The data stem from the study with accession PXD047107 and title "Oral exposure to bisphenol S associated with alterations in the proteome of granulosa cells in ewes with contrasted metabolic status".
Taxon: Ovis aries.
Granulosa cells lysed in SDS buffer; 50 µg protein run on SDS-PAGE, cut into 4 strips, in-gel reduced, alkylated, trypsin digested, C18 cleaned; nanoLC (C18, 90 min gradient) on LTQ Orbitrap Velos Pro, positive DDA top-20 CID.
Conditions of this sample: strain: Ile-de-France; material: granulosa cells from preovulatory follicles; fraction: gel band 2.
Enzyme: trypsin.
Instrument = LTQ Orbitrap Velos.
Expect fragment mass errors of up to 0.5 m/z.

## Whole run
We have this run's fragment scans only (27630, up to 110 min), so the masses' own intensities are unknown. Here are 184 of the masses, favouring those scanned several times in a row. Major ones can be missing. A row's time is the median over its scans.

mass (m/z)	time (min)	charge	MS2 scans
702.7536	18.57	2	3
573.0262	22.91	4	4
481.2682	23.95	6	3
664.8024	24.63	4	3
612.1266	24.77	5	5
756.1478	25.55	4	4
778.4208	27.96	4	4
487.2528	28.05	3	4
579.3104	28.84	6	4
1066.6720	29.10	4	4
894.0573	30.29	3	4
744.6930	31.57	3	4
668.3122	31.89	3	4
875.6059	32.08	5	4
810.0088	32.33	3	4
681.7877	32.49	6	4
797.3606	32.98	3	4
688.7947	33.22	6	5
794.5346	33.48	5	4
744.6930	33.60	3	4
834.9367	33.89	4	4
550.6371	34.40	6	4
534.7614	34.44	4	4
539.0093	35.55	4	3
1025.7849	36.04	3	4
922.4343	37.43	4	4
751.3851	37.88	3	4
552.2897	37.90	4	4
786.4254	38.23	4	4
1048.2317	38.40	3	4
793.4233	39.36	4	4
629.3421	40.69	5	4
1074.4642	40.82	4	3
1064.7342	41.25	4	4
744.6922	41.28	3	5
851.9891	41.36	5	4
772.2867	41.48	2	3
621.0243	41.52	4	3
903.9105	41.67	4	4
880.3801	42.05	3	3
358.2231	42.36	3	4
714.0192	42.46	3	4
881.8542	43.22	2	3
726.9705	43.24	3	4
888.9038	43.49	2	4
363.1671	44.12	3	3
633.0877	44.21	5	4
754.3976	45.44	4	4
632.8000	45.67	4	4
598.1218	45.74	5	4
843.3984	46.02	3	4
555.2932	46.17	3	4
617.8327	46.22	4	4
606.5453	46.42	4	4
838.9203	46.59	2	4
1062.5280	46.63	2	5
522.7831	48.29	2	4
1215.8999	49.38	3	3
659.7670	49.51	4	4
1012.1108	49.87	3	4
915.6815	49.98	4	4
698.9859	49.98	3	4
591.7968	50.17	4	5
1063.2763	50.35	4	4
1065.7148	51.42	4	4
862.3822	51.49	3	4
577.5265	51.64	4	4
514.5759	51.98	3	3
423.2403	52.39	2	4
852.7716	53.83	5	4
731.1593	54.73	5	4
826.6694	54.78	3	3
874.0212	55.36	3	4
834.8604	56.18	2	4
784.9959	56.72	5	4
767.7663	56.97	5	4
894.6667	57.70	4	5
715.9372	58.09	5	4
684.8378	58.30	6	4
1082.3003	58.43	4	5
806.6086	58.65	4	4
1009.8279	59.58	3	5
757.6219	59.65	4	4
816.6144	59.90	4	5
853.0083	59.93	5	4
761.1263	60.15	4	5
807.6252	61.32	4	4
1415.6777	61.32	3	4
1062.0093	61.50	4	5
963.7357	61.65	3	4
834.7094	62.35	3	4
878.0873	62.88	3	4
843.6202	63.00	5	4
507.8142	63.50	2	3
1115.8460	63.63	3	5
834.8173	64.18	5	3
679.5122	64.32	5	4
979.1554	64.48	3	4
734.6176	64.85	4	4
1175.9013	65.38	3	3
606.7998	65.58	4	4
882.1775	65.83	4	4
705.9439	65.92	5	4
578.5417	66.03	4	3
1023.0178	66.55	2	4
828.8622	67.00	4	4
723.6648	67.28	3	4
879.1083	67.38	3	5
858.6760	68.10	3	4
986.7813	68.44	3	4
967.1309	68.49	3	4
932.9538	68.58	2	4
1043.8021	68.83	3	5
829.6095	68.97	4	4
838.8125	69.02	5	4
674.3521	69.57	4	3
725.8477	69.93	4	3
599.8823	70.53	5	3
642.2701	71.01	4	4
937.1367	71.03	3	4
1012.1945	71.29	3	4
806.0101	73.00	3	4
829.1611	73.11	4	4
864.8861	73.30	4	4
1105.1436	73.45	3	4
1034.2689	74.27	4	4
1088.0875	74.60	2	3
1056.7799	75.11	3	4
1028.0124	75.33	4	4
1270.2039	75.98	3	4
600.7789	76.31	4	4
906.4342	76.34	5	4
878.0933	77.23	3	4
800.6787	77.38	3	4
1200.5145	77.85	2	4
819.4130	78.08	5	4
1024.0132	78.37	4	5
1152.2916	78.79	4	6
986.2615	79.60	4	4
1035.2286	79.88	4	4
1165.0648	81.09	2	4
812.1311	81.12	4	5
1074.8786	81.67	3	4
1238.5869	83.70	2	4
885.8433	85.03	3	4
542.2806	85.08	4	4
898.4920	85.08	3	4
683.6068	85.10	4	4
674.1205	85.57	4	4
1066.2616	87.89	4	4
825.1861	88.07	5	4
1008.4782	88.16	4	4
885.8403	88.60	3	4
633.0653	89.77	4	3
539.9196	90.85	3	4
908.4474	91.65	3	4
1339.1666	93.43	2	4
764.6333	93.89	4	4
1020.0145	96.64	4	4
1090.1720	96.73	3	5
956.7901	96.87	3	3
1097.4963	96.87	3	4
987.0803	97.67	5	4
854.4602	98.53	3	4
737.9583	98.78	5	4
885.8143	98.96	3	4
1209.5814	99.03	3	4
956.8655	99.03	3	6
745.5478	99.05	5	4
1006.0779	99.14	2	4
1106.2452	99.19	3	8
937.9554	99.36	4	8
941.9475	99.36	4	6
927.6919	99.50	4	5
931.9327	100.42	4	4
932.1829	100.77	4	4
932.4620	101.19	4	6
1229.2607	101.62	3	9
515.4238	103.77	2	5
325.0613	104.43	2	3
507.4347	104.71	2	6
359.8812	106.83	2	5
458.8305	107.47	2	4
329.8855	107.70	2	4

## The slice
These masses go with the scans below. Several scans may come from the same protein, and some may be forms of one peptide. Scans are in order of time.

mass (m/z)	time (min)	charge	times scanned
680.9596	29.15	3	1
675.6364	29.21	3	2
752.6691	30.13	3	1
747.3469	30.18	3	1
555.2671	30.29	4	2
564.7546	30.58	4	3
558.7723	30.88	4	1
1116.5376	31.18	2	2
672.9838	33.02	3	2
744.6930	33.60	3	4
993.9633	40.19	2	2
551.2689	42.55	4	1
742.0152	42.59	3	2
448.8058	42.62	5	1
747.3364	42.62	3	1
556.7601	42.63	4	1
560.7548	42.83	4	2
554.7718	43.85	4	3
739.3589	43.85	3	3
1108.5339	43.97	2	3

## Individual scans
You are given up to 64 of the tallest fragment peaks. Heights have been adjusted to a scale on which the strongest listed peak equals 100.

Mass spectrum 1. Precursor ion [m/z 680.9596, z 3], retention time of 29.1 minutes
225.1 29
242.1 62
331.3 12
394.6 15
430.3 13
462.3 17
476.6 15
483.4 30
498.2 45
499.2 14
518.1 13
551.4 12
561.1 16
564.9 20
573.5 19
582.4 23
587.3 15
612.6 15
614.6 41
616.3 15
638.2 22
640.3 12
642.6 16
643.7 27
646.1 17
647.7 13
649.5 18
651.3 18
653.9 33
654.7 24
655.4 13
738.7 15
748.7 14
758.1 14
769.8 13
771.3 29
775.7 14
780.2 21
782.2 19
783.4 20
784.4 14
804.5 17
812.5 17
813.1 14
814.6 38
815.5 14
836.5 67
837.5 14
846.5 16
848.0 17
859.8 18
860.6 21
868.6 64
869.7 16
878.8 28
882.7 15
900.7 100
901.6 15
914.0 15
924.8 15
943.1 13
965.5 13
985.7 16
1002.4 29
Suggested sequence: IQKLESDVSTQM[Oxidation]EYC[Carbamidomethyl]R with a calcium ion in place of two protons (+37.947 Da); the site is not settled
Estimated confidence: 90%
Source protein: Fibrinogen beta chain (JEQ12_007054, A0A836CUX2)
Ions assigned:
242.1  b2 or b4++
483.4  b4
498.2  y3
499.2  y3 13C
551.4  b10++
564.9  y8++
614.6  y9++
812.5  y5
814.6  b7
815.5  b7 13C
836.5  y13++
900.7  y14++

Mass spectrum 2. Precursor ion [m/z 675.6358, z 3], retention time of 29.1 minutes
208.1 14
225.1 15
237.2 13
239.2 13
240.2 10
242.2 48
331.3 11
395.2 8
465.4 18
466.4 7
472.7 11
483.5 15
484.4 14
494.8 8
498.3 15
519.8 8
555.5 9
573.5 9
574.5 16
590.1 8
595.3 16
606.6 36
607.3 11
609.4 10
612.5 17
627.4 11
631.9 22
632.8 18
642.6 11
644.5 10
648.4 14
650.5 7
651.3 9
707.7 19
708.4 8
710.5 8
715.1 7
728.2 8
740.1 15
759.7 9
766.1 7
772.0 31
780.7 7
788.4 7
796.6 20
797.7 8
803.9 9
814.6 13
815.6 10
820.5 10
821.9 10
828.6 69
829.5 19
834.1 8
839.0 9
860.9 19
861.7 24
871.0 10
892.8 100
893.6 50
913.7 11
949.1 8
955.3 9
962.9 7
Relative to scan 1, this peptide measures about 15.97 Da lighter. Recurring here: that scan's b4, b7 and y3. Moved by the same mass, divided by the ion's charge: that scan's y9++ to 606.6, y13++ to 828.6, y14++ to 892.8.
Suggested sequence: IQKLESDVSTQM[Oxidation]EYC[Carbamidomethyl]R with a sodium ion in place of a proton (+21.982 Da) (unlocalised)
Estimated confidence: 90%
Source protein: Fibrinogen beta chain (JEQ12_007054, A0A836CUX2)
Ions assigned:
242.2  b2
465.4  b4-H2O
483.5  b4
498.3  y3
606.6  y9++
612.5  b5
707.7  y11++
772.0  y12++
796.6  b7-H2O
797.7  b7-H2O 13C
814.6  b7
828.6  y13++
892.8  y14++
913.7  b8

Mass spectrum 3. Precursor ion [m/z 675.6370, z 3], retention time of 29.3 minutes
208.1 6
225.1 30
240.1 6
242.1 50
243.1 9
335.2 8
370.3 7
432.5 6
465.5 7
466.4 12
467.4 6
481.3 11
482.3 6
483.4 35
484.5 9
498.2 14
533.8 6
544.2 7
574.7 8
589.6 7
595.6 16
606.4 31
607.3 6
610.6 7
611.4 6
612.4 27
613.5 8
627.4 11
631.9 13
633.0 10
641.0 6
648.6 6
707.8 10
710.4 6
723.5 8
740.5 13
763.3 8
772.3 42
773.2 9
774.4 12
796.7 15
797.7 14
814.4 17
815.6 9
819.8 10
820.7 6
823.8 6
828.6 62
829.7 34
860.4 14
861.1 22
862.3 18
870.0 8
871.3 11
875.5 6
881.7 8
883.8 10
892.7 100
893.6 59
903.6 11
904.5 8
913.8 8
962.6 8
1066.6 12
Suggested sequence: unassigned

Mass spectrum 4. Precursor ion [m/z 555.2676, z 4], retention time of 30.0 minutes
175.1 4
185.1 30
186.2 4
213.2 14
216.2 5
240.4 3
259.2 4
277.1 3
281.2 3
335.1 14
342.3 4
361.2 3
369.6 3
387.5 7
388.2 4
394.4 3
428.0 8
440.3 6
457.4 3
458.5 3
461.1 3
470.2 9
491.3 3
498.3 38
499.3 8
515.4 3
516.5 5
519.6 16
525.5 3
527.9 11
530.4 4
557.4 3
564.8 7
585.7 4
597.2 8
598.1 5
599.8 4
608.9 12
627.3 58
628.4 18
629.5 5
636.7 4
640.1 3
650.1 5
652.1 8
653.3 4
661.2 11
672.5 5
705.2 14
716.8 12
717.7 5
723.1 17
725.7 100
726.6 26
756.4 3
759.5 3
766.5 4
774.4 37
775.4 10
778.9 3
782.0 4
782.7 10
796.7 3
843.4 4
Suggested sequence: SKIQKLESDVSTQM[Oxidation]EYC[Carbamidomethyl]R
Estimated confidence: 99%
Source protein: Fibrinogen beta chain (JEQ12_007054, A0A836CUX2)
Ions assigned:
175.1  y1
216.2  b2
335.1  y2
457.4  b4
498.3  y3
499.3  y3 13C
515.4  b9++
627.3  y4
628.4  y4 13C
723.1  b13++
774.4  y5
775.4  y5 13C

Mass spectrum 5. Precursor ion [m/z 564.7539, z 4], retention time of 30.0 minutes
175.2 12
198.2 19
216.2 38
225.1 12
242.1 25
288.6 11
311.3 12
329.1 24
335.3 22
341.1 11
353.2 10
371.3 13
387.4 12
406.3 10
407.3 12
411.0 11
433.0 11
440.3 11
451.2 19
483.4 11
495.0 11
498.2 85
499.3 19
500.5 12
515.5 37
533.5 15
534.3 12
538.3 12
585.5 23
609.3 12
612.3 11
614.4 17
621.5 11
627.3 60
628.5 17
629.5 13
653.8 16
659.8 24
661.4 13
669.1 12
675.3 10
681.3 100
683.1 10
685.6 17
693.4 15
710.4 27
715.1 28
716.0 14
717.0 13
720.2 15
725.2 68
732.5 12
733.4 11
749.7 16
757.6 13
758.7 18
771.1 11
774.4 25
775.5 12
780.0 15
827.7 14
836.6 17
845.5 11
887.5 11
Suggested sequence: unidentified

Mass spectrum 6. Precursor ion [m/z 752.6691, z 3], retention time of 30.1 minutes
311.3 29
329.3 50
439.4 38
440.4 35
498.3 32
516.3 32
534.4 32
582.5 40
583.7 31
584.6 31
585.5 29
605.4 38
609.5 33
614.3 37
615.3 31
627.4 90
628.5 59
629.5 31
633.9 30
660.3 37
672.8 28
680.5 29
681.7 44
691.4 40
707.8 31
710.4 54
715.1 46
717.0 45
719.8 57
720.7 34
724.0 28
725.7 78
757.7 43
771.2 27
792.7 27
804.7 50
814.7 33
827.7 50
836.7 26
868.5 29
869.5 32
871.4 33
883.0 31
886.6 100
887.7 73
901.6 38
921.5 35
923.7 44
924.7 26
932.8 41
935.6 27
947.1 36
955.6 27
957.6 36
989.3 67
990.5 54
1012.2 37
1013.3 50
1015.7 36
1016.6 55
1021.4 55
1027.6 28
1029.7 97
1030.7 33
Suggested sequence: SKIQKLESDVSTQM[Oxidation]EYC[Carbamidomethyl]R plus a calcium ion in place of two protons (+37.947 Da), site not determined
Estimated confidence: 40%
Source protein: Fibrinogen beta chain (JEQ12_007054, A0A836CUX2), if the peptide is right
Ions assigned:
311.3  b3-H2O
329.3  b3
498.3  y3
534.4  b9++
627.4  y4
680.5  b6-H2O
724.0  y17+++
771.2  y12-H2O++
827.7  b7
836.7  y13++
955.6  y15-H2O++
1021.4  y16++

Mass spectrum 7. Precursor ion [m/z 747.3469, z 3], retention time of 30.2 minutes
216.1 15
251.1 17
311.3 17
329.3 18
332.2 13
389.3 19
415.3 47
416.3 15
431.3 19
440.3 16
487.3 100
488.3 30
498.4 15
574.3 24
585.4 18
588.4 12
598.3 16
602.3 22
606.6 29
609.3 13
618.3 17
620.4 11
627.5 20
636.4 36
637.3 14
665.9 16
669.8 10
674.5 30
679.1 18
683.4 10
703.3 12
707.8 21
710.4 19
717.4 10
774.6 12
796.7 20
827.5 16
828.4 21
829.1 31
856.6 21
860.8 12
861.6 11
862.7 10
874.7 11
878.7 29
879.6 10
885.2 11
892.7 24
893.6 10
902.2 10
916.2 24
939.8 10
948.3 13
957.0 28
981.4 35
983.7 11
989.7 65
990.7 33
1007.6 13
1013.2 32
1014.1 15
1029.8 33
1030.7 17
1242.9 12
Suggested sequence: no confident match

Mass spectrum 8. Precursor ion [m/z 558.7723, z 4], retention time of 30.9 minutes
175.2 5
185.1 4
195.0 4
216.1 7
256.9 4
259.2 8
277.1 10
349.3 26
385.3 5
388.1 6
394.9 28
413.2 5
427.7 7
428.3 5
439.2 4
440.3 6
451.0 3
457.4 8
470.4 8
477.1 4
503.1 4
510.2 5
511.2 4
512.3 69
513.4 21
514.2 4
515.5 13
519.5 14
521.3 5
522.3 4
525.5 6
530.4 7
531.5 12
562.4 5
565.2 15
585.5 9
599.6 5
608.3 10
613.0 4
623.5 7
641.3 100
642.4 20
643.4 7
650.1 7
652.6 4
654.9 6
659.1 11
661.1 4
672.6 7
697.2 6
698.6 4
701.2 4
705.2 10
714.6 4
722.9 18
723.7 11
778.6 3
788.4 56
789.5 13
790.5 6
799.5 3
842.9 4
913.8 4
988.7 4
Against scan 4, this peptide measures about 14.02 Da heavier. Recurring here: scan 4's b2, b4, b9++, b13++ and y1. Shifted by that mass: scan 4's y2 to 349.3, y3 to 512.3, y4 to 641.3, y5 to 788.4.
Suggested sequence: SKIQKLESDVSTQM[Oxidation]EYC[Propionamide]R
Estimated confidence: 75%
Source protein: Fibrinogen beta chain (JEQ12_007054, A0A836CUX2), if the peptide is right
Ions assigned:
175.2  y1
216.1  b2
349.3  y2
394.9  y5++
440.3  b4-NH3
457.4  b4
512.3  y3
513.4  y3 13C
515.5  b9++
531.5  b14+++
565.2  b10++
585.5  b5
608.3  b11++
641.3  y4
642.4  y4 13C
659.1  b12++
698.6  b6
722.9  b13++
788.4  y5
789.5  y5 13C

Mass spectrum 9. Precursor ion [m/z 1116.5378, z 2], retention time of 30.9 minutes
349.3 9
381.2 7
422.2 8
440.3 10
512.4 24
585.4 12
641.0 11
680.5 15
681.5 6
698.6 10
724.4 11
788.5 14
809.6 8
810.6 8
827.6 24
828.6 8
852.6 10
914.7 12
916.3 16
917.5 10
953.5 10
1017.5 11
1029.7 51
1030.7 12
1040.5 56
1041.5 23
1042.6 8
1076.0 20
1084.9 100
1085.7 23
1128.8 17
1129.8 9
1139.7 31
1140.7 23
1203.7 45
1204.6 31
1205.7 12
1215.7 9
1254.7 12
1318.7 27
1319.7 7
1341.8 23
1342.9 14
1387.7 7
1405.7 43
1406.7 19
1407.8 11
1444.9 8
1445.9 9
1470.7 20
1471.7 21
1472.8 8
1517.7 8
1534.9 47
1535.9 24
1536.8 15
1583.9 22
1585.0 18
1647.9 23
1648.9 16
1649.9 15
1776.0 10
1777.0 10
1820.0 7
Suggested sequence: SKIQKLESDVSTQM[Oxidation]E[Methyl]YC[Carbamidomethyl]R
Estimated confidence: 45%
Could also be: SKIQKLESDVSTQM[Oxidation]EYC[Carbamidomethyl]R[Methyl], probability 40%
Too few site-determining ions to place the modification firmly.
Source protein: Fibrinogen beta chain (JEQ12_007054, A0A836CUX2)
Ions assigned, taking the likeliest candidate:
440.3  b4-NH3
585.4  b5
680.5  b6-H2O
698.6  b6
788.5  y5
809.6  b7-H2O
827.6  b7
828.6  b7 13C
914.7  b8
1017.5  y7
1029.7  b9
1030.7  b9 13C
1128.8  b10
1129.8  b10 13C
1203.7  y9
1204.6  y9 13C
1215.7  b11
1318.7  y10
1319.7  y10 13C
1387.7  y11-H2O
1405.7  y11
1406.7  y11 13C
1444.9  b13
1517.7  y12-NH3
1534.9  y12
1535.9  y12 13C
1647.9  y13
1648.9  y13 13C
1776.0  y14
1777.0  y14 13C

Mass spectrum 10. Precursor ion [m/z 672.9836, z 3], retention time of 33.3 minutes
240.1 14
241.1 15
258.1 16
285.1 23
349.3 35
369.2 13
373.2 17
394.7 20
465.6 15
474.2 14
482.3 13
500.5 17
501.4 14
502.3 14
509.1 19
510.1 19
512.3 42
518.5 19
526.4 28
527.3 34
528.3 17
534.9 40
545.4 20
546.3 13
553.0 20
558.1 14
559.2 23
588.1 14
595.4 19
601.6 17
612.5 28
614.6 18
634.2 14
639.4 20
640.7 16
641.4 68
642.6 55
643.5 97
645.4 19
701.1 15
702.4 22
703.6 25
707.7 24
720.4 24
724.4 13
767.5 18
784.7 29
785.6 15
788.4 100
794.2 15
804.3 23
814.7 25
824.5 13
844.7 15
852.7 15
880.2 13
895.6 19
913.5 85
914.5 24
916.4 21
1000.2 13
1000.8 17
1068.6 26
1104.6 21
Against scan 2, the neutral mass is about 7.96 Da lighter. Recurring here: that scan's b5 and b8. Shifted by that mass, divided by the ion's charge: scan 2's y11++ to 703.6, y13++ to 824.5.
Suggested sequence: IQKLESDVSTQM[Oxidation]EYC[Carbamidomethyl]R[Methyl]
Estimated confidence: 80%
Could also be: IQKLESDVSTQM[Oxidation]E[Methyl]YC[Carbamidomethyl]R, probability 10%
Too few site-determining ions to place the modification firmly.
Source protein: Fibrinogen beta chain (JEQ12_007054, A0A836CUX2)
Ions assigned, taking the likeliest candidate:
349.3  y2
512.3  y3
553.0  y8++
595.4  b5-NH3
612.5  b5
641.4  y4
703.6  y11++
788.4  y5
824.5  y13++
913.5  b8
914.5  b8 13C
916.4  y6
1000.8  b9
1104.6  y8

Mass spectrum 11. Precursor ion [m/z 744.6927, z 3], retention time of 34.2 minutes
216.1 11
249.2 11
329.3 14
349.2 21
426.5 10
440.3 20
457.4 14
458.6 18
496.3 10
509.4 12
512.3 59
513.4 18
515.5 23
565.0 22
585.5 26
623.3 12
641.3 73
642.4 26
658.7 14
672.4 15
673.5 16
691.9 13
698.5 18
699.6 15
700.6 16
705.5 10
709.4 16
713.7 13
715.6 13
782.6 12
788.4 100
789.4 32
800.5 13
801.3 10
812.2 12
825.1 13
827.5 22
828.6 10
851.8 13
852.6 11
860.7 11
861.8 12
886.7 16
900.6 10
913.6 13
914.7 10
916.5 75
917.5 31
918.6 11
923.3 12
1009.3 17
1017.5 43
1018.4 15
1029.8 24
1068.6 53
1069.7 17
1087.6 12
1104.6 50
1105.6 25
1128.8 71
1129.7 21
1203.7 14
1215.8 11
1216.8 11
Compared with scan 4, the neutral mass is about 14.01 Da heavier. Shared peaks include scan 4's b4 and b9++. Shifted by that mass: scan 4's y2 to 349.2, y3 to 512.3, y4 to 641.3, y5 to 788.4.
Suggested sequence: SKIQKLESDVSTQM[Oxidation]EYC[Propionamide]R
Estimated confidence: 70%
Source protein: Fibrinogen beta chain (JEQ12_007054, A0A836CUX2), if the peptide is right
Ions assigned:
329.3  b3
349.2  y2
457.4  b4
509.4  y7++
512.3  y3
513.4  y3 13C
515.5  b9++
565.0  b10++
585.5  b5
623.3  y4-H2O
641.3  y4
642.4  y4 13C
698.5  b6
788.4  y5
789.4  y5 13C
827.5  b7
828.6  b7 13C
916.5  y6
917.5  y6 13C
1009.3  y16++
1017.5  y7
1018.4  y7 13C
1029.8  b17++ or b9
1104.6  y8
1105.6  y8 13C
1128.8  b10
1129.7  b10 13C
1203.7  y9
1215.8  b11

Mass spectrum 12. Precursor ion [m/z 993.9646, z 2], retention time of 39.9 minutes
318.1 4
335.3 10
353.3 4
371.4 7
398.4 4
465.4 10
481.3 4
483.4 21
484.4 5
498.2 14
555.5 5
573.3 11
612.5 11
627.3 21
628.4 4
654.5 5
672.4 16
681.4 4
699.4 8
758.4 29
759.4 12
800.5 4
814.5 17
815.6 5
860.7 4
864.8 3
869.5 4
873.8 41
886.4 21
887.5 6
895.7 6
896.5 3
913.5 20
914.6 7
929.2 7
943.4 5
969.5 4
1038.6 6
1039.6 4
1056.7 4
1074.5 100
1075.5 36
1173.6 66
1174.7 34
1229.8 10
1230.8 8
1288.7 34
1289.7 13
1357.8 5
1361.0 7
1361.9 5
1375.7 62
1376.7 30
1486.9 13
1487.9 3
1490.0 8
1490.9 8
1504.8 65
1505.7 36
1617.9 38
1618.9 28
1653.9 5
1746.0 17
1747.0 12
Compared with scan 2, this peptide measures about 37.97 Da lighter. Recurring here: scan 2's b4, b5, b7, b8 and y3. Shifted by that mass, divided by the ion's charge: scan 2's y14++ to 873.8.
Suggested sequence: IQKLESDVSTQMEYC[Carbamidomethyl]R
Estimated confidence: 99%
Source protein: Fibrinogen beta chain (JEQ12_007054, A0A836CUX2)
Ions assigned:
335.3  y2
353.3  b3-NH3
465.4  b4-H2O
481.3  y3-NH3
483.4  b4
484.4  b4 13C
498.2  y3
612.5  b5
627.3  y4
628.4  y4 13C
681.4  b6-H2O
699.4  b6
758.4  y5
759.4  y5 13C
800.5  y13-H2O++
814.5  b7
815.6  b7 13C
869.5  y6-NH3
873.8  y14++
886.4  y6
887.5  y6 13C
895.7  b8-H2O
913.5  b8
914.6  b8 13C
969.5  y7-H2O
1074.5  y8
1075.5  y8 13C
1173.6  y9
1174.7  y9 13C
1229.8  b11
1230.8  b11 13C
1288.7  y10
1289.7  y10 13C
1361.0  b12
1361.9  b12 13C
1375.7  y11
1376.7  y11 13C
1490.0  b13
1490.9  b13 13C
1504.8  y12
1505.7  y12 13C
1617.9  y13
1618.9  y13 13C
1746.0  y14
1747.0  y14 13C

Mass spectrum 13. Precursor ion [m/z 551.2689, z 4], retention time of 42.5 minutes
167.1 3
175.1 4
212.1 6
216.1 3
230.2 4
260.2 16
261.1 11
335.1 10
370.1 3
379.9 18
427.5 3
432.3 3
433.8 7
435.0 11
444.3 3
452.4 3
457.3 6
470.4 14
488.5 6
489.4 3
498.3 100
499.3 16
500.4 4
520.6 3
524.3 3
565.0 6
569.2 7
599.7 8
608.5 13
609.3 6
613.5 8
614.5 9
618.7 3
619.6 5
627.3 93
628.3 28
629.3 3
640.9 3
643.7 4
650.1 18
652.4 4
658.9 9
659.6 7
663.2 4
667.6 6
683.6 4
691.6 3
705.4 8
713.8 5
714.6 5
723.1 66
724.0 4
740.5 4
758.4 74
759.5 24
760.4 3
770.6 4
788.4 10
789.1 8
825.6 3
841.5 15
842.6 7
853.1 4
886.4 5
Compared with scan 4, the neutral mass is about 15.99 Da lighter. Recurring here: that scan's b2, b4, b13++, y1, y2, y3 and y4. Moved by the same mass: that scan's y5 to 758.4.
Suggested sequence: SKIQKLESDVSTQMEYC[Carbamidomethyl]R
Estimated confidence: 99%
Source protein: Fibrinogen beta chain (JEQ12_007054, A0A836CUX2)
Ions assigned:
175.1  y1
216.1  b2
335.1  y2
379.9  y5++
457.3  b4
498.3  y3
499.3  y3 13C
565.0  b10++
608.5  b11++
627.3  y4
628.3  y4 13C
650.1  b12-H2O++
658.9  b12++
723.1  b13++
758.4  y5
759.5  y5 13C
788.4  b14++
853.1  b15++
886.4  y6

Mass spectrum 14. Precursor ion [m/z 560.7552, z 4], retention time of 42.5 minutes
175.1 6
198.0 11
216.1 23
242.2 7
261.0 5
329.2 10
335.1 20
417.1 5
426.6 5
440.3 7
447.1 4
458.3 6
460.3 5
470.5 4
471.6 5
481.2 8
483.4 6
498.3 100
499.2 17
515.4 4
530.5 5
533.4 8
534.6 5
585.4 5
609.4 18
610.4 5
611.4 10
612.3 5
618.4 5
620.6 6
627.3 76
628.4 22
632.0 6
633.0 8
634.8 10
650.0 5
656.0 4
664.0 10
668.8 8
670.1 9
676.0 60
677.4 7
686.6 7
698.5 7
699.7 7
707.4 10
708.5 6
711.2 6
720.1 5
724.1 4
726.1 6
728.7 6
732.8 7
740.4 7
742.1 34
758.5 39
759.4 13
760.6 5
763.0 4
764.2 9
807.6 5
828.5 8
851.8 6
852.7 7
Against scan 13, the neutral mass is about 37.95 Da heavier. The peaks in common include scan 13's b2, y1, y2, y3 and y5. Shifted by that mass, divided by the ion's charge: scan 13's b13++ to 742.1.
Suggested sequence: SKIQKLESDVSTQMEYC[Carbamidomethyl]R, carrying a calcium ion in place of two protons (+37.947 Da) at an undetermined site
Estimated confidence: 90%
Source protein: Fibrinogen beta chain (JEQ12_007054, A0A836CUX2)
Ions assigned:
175.1  y1
216.1  b2
329.2  b3
335.1  y2
481.2  y3-NH3
498.3  y3
499.2  y3 13C
585.4  b5
609.4  y4-H2O
610.4  y4-H2O 13C
627.3  y4 or b11++
664.0  y10++
676.0  y16+++
698.5  b6
707.4  y11++
742.1  b13++
758.5  y5
759.4  y5 13C
828.5  y13++

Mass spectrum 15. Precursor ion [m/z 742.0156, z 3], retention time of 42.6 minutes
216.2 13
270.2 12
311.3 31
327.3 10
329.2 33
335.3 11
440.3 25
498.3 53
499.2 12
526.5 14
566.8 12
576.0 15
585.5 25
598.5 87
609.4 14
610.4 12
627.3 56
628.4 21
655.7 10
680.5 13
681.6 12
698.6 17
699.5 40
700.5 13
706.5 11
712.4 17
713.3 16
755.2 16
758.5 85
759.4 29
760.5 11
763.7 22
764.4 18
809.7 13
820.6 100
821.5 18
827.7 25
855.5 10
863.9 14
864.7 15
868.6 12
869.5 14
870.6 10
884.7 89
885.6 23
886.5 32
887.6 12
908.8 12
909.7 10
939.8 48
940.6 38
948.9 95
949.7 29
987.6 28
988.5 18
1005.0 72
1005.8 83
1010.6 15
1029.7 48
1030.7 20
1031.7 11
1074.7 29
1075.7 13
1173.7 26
Against scan 13, this peptide measures about 21.98 Da heavier. Shared peaks include scan 13's b2, y2, y3, y4, y5 and y6. Shifted by that mass, divided by the ion's charge: scan 13's b10++ to 576.0, b15++ to 863.9.
Suggested sequence: SKIQKLESDVSTQMEYC[Carbamidomethyl]R and a sodium ion in place of a proton (+21.982 Da), position not fixed by the fragments
Estimated confidence: 90%
Source protein: Fibrinogen beta chain (JEQ12_007054, A0A836CUX2)
Ions assigned:
216.2  b2
311.3  b3-H2O
329.2  b3
335.3  y2
440.3  b4-NH3
498.3  y3
499.2  y3 13C
526.5  b9++
576.0  b10++
585.5  b5
609.4  y4-H2O
627.3  y4
628.4  y4 13C
680.5  b6-H2O
698.6  b6
699.5  y11++
758.5  y5
759.4  y5 13C
809.7  b7-H2O
820.6  y13++
827.7  b7
863.9  b15++
868.6  y6-H2O
869.5  y6-NH3
870.6  y6-NH3 13C
884.7  y14++
886.5  y6
887.6  y6 13C
948.9  y15++
987.6  y7
988.5  y7 13C
1005.0  y16++
1074.7  y8
1075.7  y8 13C
1173.7  y9

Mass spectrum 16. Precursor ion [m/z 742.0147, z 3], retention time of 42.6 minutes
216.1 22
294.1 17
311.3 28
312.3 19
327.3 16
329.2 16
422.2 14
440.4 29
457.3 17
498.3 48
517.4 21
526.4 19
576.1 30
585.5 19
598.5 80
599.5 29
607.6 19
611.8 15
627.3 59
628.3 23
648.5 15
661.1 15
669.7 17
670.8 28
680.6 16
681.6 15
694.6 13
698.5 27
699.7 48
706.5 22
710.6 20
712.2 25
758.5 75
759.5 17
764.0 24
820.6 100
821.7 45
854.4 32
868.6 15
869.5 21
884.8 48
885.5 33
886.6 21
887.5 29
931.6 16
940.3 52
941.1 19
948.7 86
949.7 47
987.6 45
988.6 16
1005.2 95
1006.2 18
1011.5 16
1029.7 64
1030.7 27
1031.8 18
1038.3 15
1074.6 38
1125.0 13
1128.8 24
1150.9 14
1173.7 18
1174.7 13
The same precursor as scan 15 and at about the same time. Recurring here: that scan's y7, y8, y9, y11++, y13++, y14++, y15++ and y16++.
Suggested sequence: SKIQKLESDVSTQMEYC[Carbamidomethyl]R with a sodium ion in place of a proton (+21.982 Da) (unlocalised)
Estimated confidence: 90%
Source protein: Fibrinogen beta chain (JEQ12_007054, A0A836CUX2)
Ions assigned:
216.1  b2
311.3  b3-H2O
329.2  b3
440.4  b4-NH3
457.3  b4
498.3  y3
517.4  b9-H2O++
526.4  b9++
576.1  b10++
585.5  b5
627.3  y4
628.3  y4 13C
661.1  b12-H2O++
680.6  b6-H2O
698.5  b6
699.7  y11++
758.5  y5
759.5  y5 13C
764.0  y12++
820.6  y13++
884.8  y14++
948.7  y15++
987.6  y7
988.6  y7 13C
1005.2  y16++
1074.6  y8
1150.9  b10
1173.7  y9
1174.7  y9 13C

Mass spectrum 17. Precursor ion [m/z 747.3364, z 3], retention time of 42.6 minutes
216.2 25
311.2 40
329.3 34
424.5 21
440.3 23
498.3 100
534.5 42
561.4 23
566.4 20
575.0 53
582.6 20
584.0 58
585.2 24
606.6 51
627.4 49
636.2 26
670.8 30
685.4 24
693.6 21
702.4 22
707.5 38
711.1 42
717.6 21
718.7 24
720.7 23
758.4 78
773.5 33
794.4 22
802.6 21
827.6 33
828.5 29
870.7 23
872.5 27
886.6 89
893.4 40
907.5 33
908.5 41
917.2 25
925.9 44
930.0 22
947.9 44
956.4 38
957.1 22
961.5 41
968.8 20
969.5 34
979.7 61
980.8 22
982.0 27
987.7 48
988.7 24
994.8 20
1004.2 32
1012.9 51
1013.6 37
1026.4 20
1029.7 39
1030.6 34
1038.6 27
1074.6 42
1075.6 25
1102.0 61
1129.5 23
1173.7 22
The same neutral mass as scan 14, at another charge and at about the same time. The peaks in common include scan 14's b2, b3, y3, y5 and y11++.
Suggested sequence: SKIQKLESDVSTQMEYC[Carbamidomethyl]R with a calcium ion in place of two protons (+37.947 Da); the site is not settled
Estimated confidence: 90%
Source protein: Fibrinogen beta chain (JEQ12_007054, A0A836CUX2)
Ions assigned:
216.2  b2
329.3  b3
440.3  b4-NH3
498.3  y3
534.5  b9++
584.0  b10++
627.4  y4
636.2  b16+++
707.5  y11++
718.7  y17+++
758.4  y5
827.6  b7
886.6  y6
956.4  y15++
987.7  y7
988.7  y7 13C
1012.9  y16++
1074.6  y8
1075.6  y8 13C
1173.7  y9

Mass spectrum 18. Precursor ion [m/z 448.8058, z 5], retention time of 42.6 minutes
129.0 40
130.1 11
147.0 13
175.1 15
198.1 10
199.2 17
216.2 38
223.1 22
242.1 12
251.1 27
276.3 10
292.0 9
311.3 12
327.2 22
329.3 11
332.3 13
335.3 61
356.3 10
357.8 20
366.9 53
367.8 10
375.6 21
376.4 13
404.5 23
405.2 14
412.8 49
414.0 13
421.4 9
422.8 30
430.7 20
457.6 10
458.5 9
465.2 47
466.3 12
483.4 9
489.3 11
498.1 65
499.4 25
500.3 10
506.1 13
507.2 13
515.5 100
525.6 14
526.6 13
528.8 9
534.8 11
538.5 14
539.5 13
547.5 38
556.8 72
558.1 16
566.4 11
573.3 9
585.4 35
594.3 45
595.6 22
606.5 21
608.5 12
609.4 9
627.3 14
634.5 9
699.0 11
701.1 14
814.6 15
The same neutral mass as scan 14, in a different charge state and at about the same time. A modification may sit on another residue here, which would move the fragments between the two sites. Shared peaks include scan 14's b2, b3, b5, y1, y2 and y3.
Suggested sequence: SKIQKLESDVSTQMEYC[Carbamidomethyl]R with a calcium ion in place of two protons (+37.947 Da) (unlocalised)
Estimated confidence: 90%
Source protein: Fibrinogen beta chain (JEQ12_007054, A0A836CUX2)
Ions assigned:
175.1  y1
198.1  b2-H2O
199.2  b2-NH3
216.2  b2
311.3  b3-H2O
329.3  b3
335.3  y2
498.1  y3
515.5  b9++
556.8  y8++
585.4  b5
606.5  y9++
608.5  b11++

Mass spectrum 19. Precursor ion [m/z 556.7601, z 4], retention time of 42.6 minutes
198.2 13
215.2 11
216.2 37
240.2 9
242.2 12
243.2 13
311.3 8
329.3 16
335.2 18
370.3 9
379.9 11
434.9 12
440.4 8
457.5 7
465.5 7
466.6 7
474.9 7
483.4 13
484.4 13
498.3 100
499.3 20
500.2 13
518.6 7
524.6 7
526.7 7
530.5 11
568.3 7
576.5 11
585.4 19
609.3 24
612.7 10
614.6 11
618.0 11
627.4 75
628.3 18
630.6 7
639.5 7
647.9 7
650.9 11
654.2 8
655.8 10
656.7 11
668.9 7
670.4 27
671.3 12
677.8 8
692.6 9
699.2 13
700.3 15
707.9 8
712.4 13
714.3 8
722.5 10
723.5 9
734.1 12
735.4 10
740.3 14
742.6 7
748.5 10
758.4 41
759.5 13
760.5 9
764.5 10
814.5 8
The same neutral mass as scan 16, at another charge and at about the same time. Recurring here: that scan's b2, b3, b5, y3, y4 and y5.
Suggested sequence: SKIQKLESDVSTQMEYC[Carbamidomethyl]R with a sodium ion in place of a proton (+21.982 Da); the site is not settled
Estimated confidence: 90%
Source protein: Fibrinogen beta chain (JEQ12_007054, A0A836CUX2)
Ions assigned:
198.2  b2-H2O
216.2  b2
311.3  b3-H2O
329.3  b3
335.2  y2
379.9  y5++
498.3  y3
499.3  y3 13C
568.3  b5-NH3
585.4  b5
609.3  y4-H2O
627.4  y4
628.3  y4 13C
655.8  y10++
734.1  b13++
740.3  y5-H2O
758.4  y5
759.5  y5 13C

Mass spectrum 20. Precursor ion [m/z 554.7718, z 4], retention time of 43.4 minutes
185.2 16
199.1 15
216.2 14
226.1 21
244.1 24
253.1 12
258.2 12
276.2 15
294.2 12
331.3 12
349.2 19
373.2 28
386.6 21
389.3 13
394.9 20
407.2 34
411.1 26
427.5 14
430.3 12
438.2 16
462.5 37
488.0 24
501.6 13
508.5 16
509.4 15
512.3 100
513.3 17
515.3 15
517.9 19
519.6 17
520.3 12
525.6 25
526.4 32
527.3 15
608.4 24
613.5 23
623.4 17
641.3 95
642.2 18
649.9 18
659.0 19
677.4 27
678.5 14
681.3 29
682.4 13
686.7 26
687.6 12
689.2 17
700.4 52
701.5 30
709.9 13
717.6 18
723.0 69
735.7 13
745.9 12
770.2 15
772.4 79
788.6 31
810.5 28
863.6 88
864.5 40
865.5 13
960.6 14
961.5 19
Relative to scan 13, this peptide measures about 14.01 Da heavier. Shared peaks include that scan's b2, b11++, b12++, b13++ and b14++. Shifted by that mass: scan 13's y2 to 349.2, y3 to 512.3, y4 to 641.3, y5 to 772.4.
Suggested sequence: SKIQKLESDVSTQMEYC[Propionamide]R
Estimated confidence: 75%
Source protein: Fibrinogen beta chain (JEQ12_007054, A0A836CUX2), if the peptide is right
Ions assigned:
216.2  b2
349.2  y2
512.3  y3
513.3  y3 13C
515.3  b9++
526.4  b14+++
608.4  b11++
641.3  y4
642.2  y4 13C
659.0  b12++
723.0  b13++
772.4  y5
788.6  b14++

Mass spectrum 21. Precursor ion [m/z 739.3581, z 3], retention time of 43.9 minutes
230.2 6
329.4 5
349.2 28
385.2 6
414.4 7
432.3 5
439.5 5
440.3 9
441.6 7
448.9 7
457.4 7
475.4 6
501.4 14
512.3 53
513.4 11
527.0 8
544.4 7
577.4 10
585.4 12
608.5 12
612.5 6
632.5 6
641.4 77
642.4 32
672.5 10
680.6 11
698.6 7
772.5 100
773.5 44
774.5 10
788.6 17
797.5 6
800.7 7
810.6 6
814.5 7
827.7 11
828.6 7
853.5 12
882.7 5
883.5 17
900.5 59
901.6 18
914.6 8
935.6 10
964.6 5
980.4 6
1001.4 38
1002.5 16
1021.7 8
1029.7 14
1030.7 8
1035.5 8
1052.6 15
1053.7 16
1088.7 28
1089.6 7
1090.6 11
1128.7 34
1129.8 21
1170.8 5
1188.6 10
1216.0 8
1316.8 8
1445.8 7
Against scan 13, this peptide measures about 14.01 Da heavier. The peaks in common include scan 13's b4, b11++ and b14++. Moved by the same mass: that scan's y2 to 349.2, y3 to 512.3, y4 to 641.4, y5 to 772.5, y6 to 900.5.
Suggested sequence: SKIQKLESDVSTQMEYC[Propionamide]R
Estimated confidence: 90%
Source protein: Fibrinogen beta chain (JEQ12_007054, A0A836CUX2)
Ions assigned:
329.4  b3
349.2  y2
414.4  b7++
439.5  b4-H2O
440.3  b4-NH3
457.4  b4
501.4  y7++
512.3  y3
513.4  y3 13C
585.4  b5
608.5  b11++
641.4  y4
642.4  y4 13C
680.6  b6-H2O
698.6  b6
772.5  y5
773.5  y5 13C
788.6  b14++
810.6  b7-NH3
827.7  b7
828.6  b7 13C
883.5  y6-NH3
900.5  y6
901.6  y6 13C
914.6  b8
935.6  y15-H2O++
1001.4  y7 or y16++
1021.7  b17++
1029.7  b9
1030.7  b9 13C
1088.7  y8
1089.6  y8 13C
1128.7  b10
1129.8  b10 13C
1316.8  b12

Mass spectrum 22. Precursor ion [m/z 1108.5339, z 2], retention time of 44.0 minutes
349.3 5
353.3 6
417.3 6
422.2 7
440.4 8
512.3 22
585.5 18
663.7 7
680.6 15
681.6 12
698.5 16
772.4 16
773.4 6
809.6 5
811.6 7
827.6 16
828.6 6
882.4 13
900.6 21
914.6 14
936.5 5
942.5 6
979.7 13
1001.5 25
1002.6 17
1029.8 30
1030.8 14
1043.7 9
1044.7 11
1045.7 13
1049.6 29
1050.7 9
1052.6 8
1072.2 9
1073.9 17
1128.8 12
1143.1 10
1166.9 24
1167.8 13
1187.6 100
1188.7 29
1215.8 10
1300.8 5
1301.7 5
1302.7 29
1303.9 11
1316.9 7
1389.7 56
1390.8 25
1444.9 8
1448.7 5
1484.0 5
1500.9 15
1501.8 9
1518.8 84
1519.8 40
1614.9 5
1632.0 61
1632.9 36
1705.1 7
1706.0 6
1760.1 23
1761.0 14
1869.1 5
Relative to scan 13, the neutral mass is about 14.01 Da heavier. Shifted by that mass: scan 13's y2 to 349.3, y3 to 512.3, y5 to 772.4, y6 to 900.6.
Suggested sequence: SKIQKLESDVSTQMEYC[Carbamidomethyl]R[Methyl]
Estimated confidence: 65%
Could also be: SKIQKLESDVSTQME[Methyl]YC[Carbamidomethyl]R, probability 20%
Too few site-determining ions to place the modification firmly.
Source protein: Fibrinogen beta chain (JEQ12_007054, A0A836CUX2)
Ions assigned, taking the likeliest candidate:
349.3  y2
440.4  b4-NH3
512.3  y3
585.5  b5
680.6  b6-H2O
698.5  b6
772.4  y5
773.4  y5 13C
809.6  b7-H2O
827.6  b7
828.6  b7 13C
882.4  y6-H2O
900.6  y6
914.6  b8
1001.5  y7
1002.6  y7 13C
1029.8  b9
1030.8  b9 13C
1128.8  b10
1187.6  y9
1188.7  y9 13C
1215.8  b11
1302.7  y10
1303.9  y10 13C
1316.9  b12
1389.7  y11
1390.8  y11 13C
1444.9  b13
1500.9  y12-H2O
1501.8  y12-H2O 13C
1518.8  y12
1519.8  y12 13C
1614.9  y13-NH3
1632.0  y13
1632.9  y13 13C
1705.1  b15
1706.0  b15 13C
1760.1  y14
1761.0  y14 13C

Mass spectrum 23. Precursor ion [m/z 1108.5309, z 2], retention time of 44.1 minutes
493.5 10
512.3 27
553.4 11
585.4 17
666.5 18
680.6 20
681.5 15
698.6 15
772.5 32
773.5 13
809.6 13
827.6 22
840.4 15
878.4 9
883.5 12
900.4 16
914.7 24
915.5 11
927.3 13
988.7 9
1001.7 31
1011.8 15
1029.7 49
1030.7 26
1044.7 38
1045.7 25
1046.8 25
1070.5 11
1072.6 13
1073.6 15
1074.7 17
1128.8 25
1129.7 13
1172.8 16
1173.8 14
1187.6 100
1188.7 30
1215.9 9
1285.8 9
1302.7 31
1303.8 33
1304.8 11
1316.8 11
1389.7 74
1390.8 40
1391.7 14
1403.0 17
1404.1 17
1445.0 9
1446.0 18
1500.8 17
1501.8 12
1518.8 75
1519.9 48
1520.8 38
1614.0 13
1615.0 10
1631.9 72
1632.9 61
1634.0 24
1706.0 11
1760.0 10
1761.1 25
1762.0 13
The same neutral mass as scan 21, in a different charge state and at about the same time. A modification may sit on another residue here, which would move the fragments between the two sites. The peaks in common include that scan's b6, b7, b8, b9, b10, b12, y5 and y6.
Suggested sequence: SKIQKLESDVSTQME[Methyl]YC[Carbamidomethyl]R
Estimated confidence: 55%
Could also be: SKIQKLESDVSTQMEYC[Carbamidomethyl]R[Methyl], probability 35%
Too few site-determining ions to place the modification firmly.
Source protein: Fibrinogen beta chain (JEQ12_007054, A0A836CUX2)
Ions assigned, taking the likeliest candidate:
585.4  b5 or y9-H2O++
680.6  b6-H2O
698.6  b6
772.5  y5
773.5  y5 13C
809.6  b7-H2O
827.6  b7
883.5  y6-NH3
900.4  y6
914.7  b8
915.5  b8 13C
1001.7  y7
1029.7  b9
1030.7  b9 13C
1070.5  y8-H2O
1128.8  b10
1129.7  b10 13C
1187.6  y9
1188.7  y9 13C
1215.9  b11
1302.7  y10
1316.8  b12
1389.7  y11
1390.8  y11 13C
1445.0  b13
1500.8  y12-H2O
1501.8  y12-H2O 13C
1518.8  y12
1519.9  y12 13C
1631.9  y13
1632.9  y13 13C
1760.0  y14

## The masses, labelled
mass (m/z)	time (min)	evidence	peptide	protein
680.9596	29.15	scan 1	IQKLESDVSTQM[Oxidation]EYC[Carbamidomethyl]R + a calcium ion in place of two protons (+37.947 Da) (site open)	Fibrinogen beta chain (A0A836CUX2)
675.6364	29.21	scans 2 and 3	IQKLESDVSTQM[Oxidation]EYC[Carbamidomethyl]R + a sodium ion in place of a proton (+21.982 Da) (site open)	Fibrinogen beta chain (A0A836CUX2)
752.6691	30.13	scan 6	SKIQKLESDVSTQM[Oxidation]EYC[Carbamidomethyl]R and a calcium ion in place of two protons (+37.947 Da), position not fixed by the fragments (only a guess)	Fibrinogen beta chain (A0A836CUX2), if the peptide is right
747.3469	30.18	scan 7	unlabelled	-
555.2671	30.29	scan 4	SKIQKLESDVSTQM[Oxidation]EYC[Carbamidomethyl]R	Fibrinogen beta chain (A0A836CUX2)
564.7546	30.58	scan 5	unlabelled	-
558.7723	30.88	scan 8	SKIQKLESDVSTQM[Oxidation]EYC[Propionamide]R (uncertain)	Fibrinogen beta chain (A0A836CUX2), if the peptide is right
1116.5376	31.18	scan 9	SKIQKLESDVSTQM[Oxidation]E[Methyl]YC[Carbamidomethyl]R (site uncertain)	Fibrinogen beta chain (A0A836CUX2)
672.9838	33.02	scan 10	IQKLESDVSTQM[Oxidation]EYC[Carbamidomethyl]R[Methyl] (site uncertain)	Fibrinogen beta chain (A0A836CUX2)
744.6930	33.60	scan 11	SKIQKLESDVSTQM[Oxidation]EYC[Propionamide]R (uncertain)	Fibrinogen beta chain (A0A836CUX2), if the peptide is right
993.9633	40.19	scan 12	IQKLESDVSTQMEYC[Carbamidomethyl]R	Fibrinogen beta chain (A0A836CUX2)
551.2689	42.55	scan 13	SKIQKLESDVSTQMEYC[Carbamidomethyl]R	Fibrinogen beta chain (A0A836CUX2)
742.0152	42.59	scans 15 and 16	SKIQKLESDVSTQMEYC[Carbamidomethyl]R with a sodium ion in place of a proton (+21.982 Da); the site is not settled	Fibrinogen beta chain (A0A836CUX2)
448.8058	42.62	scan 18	SKIQKLESDVSTQMEYC[Carbamidomethyl]R with a calcium ion in place of two protons (+37.947 Da); the site is not settled	Fibrinogen beta chain (A0A836CUX2)
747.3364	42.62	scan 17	SKIQKLESDVSTQMEYC[Carbamidomethyl]R with a calcium ion in place of two protons (+37.947 Da); the site is not settled	Fibrinogen beta chain (A0A836CUX2)
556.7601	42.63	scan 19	SKIQKLESDVSTQMEYC[Carbamidomethyl]R with a sodium ion in place of a proton (+21.982 Da); the site is not settled	Fibrinogen beta chain (A0A836CUX2)
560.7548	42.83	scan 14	SKIQKLESDVSTQMEYC[Carbamidomethyl]R plus a calcium ion in place of two protons (+37.947 Da), site not determined	Fibrinogen beta chain (A0A836CUX2)
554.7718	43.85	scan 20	SKIQKLESDVSTQMEYC[Propionamide]R (uncertain)	Fibrinogen beta chain (A0A836CUX2), if the peptide is right
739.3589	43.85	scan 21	SKIQKLESDVSTQMEYC[Propionamide]R	Fibrinogen beta chain (A0A836CUX2)
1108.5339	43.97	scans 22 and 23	SKIQKLESDVSTQMEYC[Carbamidomethyl]R[Methyl] (site uncertain)	Fibrinogen beta chain (A0A836CUX2)

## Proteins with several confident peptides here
- Scans 1, 2, 4, 9, 10, 12, 13, 14, 15, 16, 17, 18, 19, 21, 22 and 23: 2 peptides of Fibrinogen beta chain (JEQ12_007054, A0A836CUX2). These scans cover residues 210-227 of its 494 residues. Scans 6, 8, 11 and 20 may belong here too.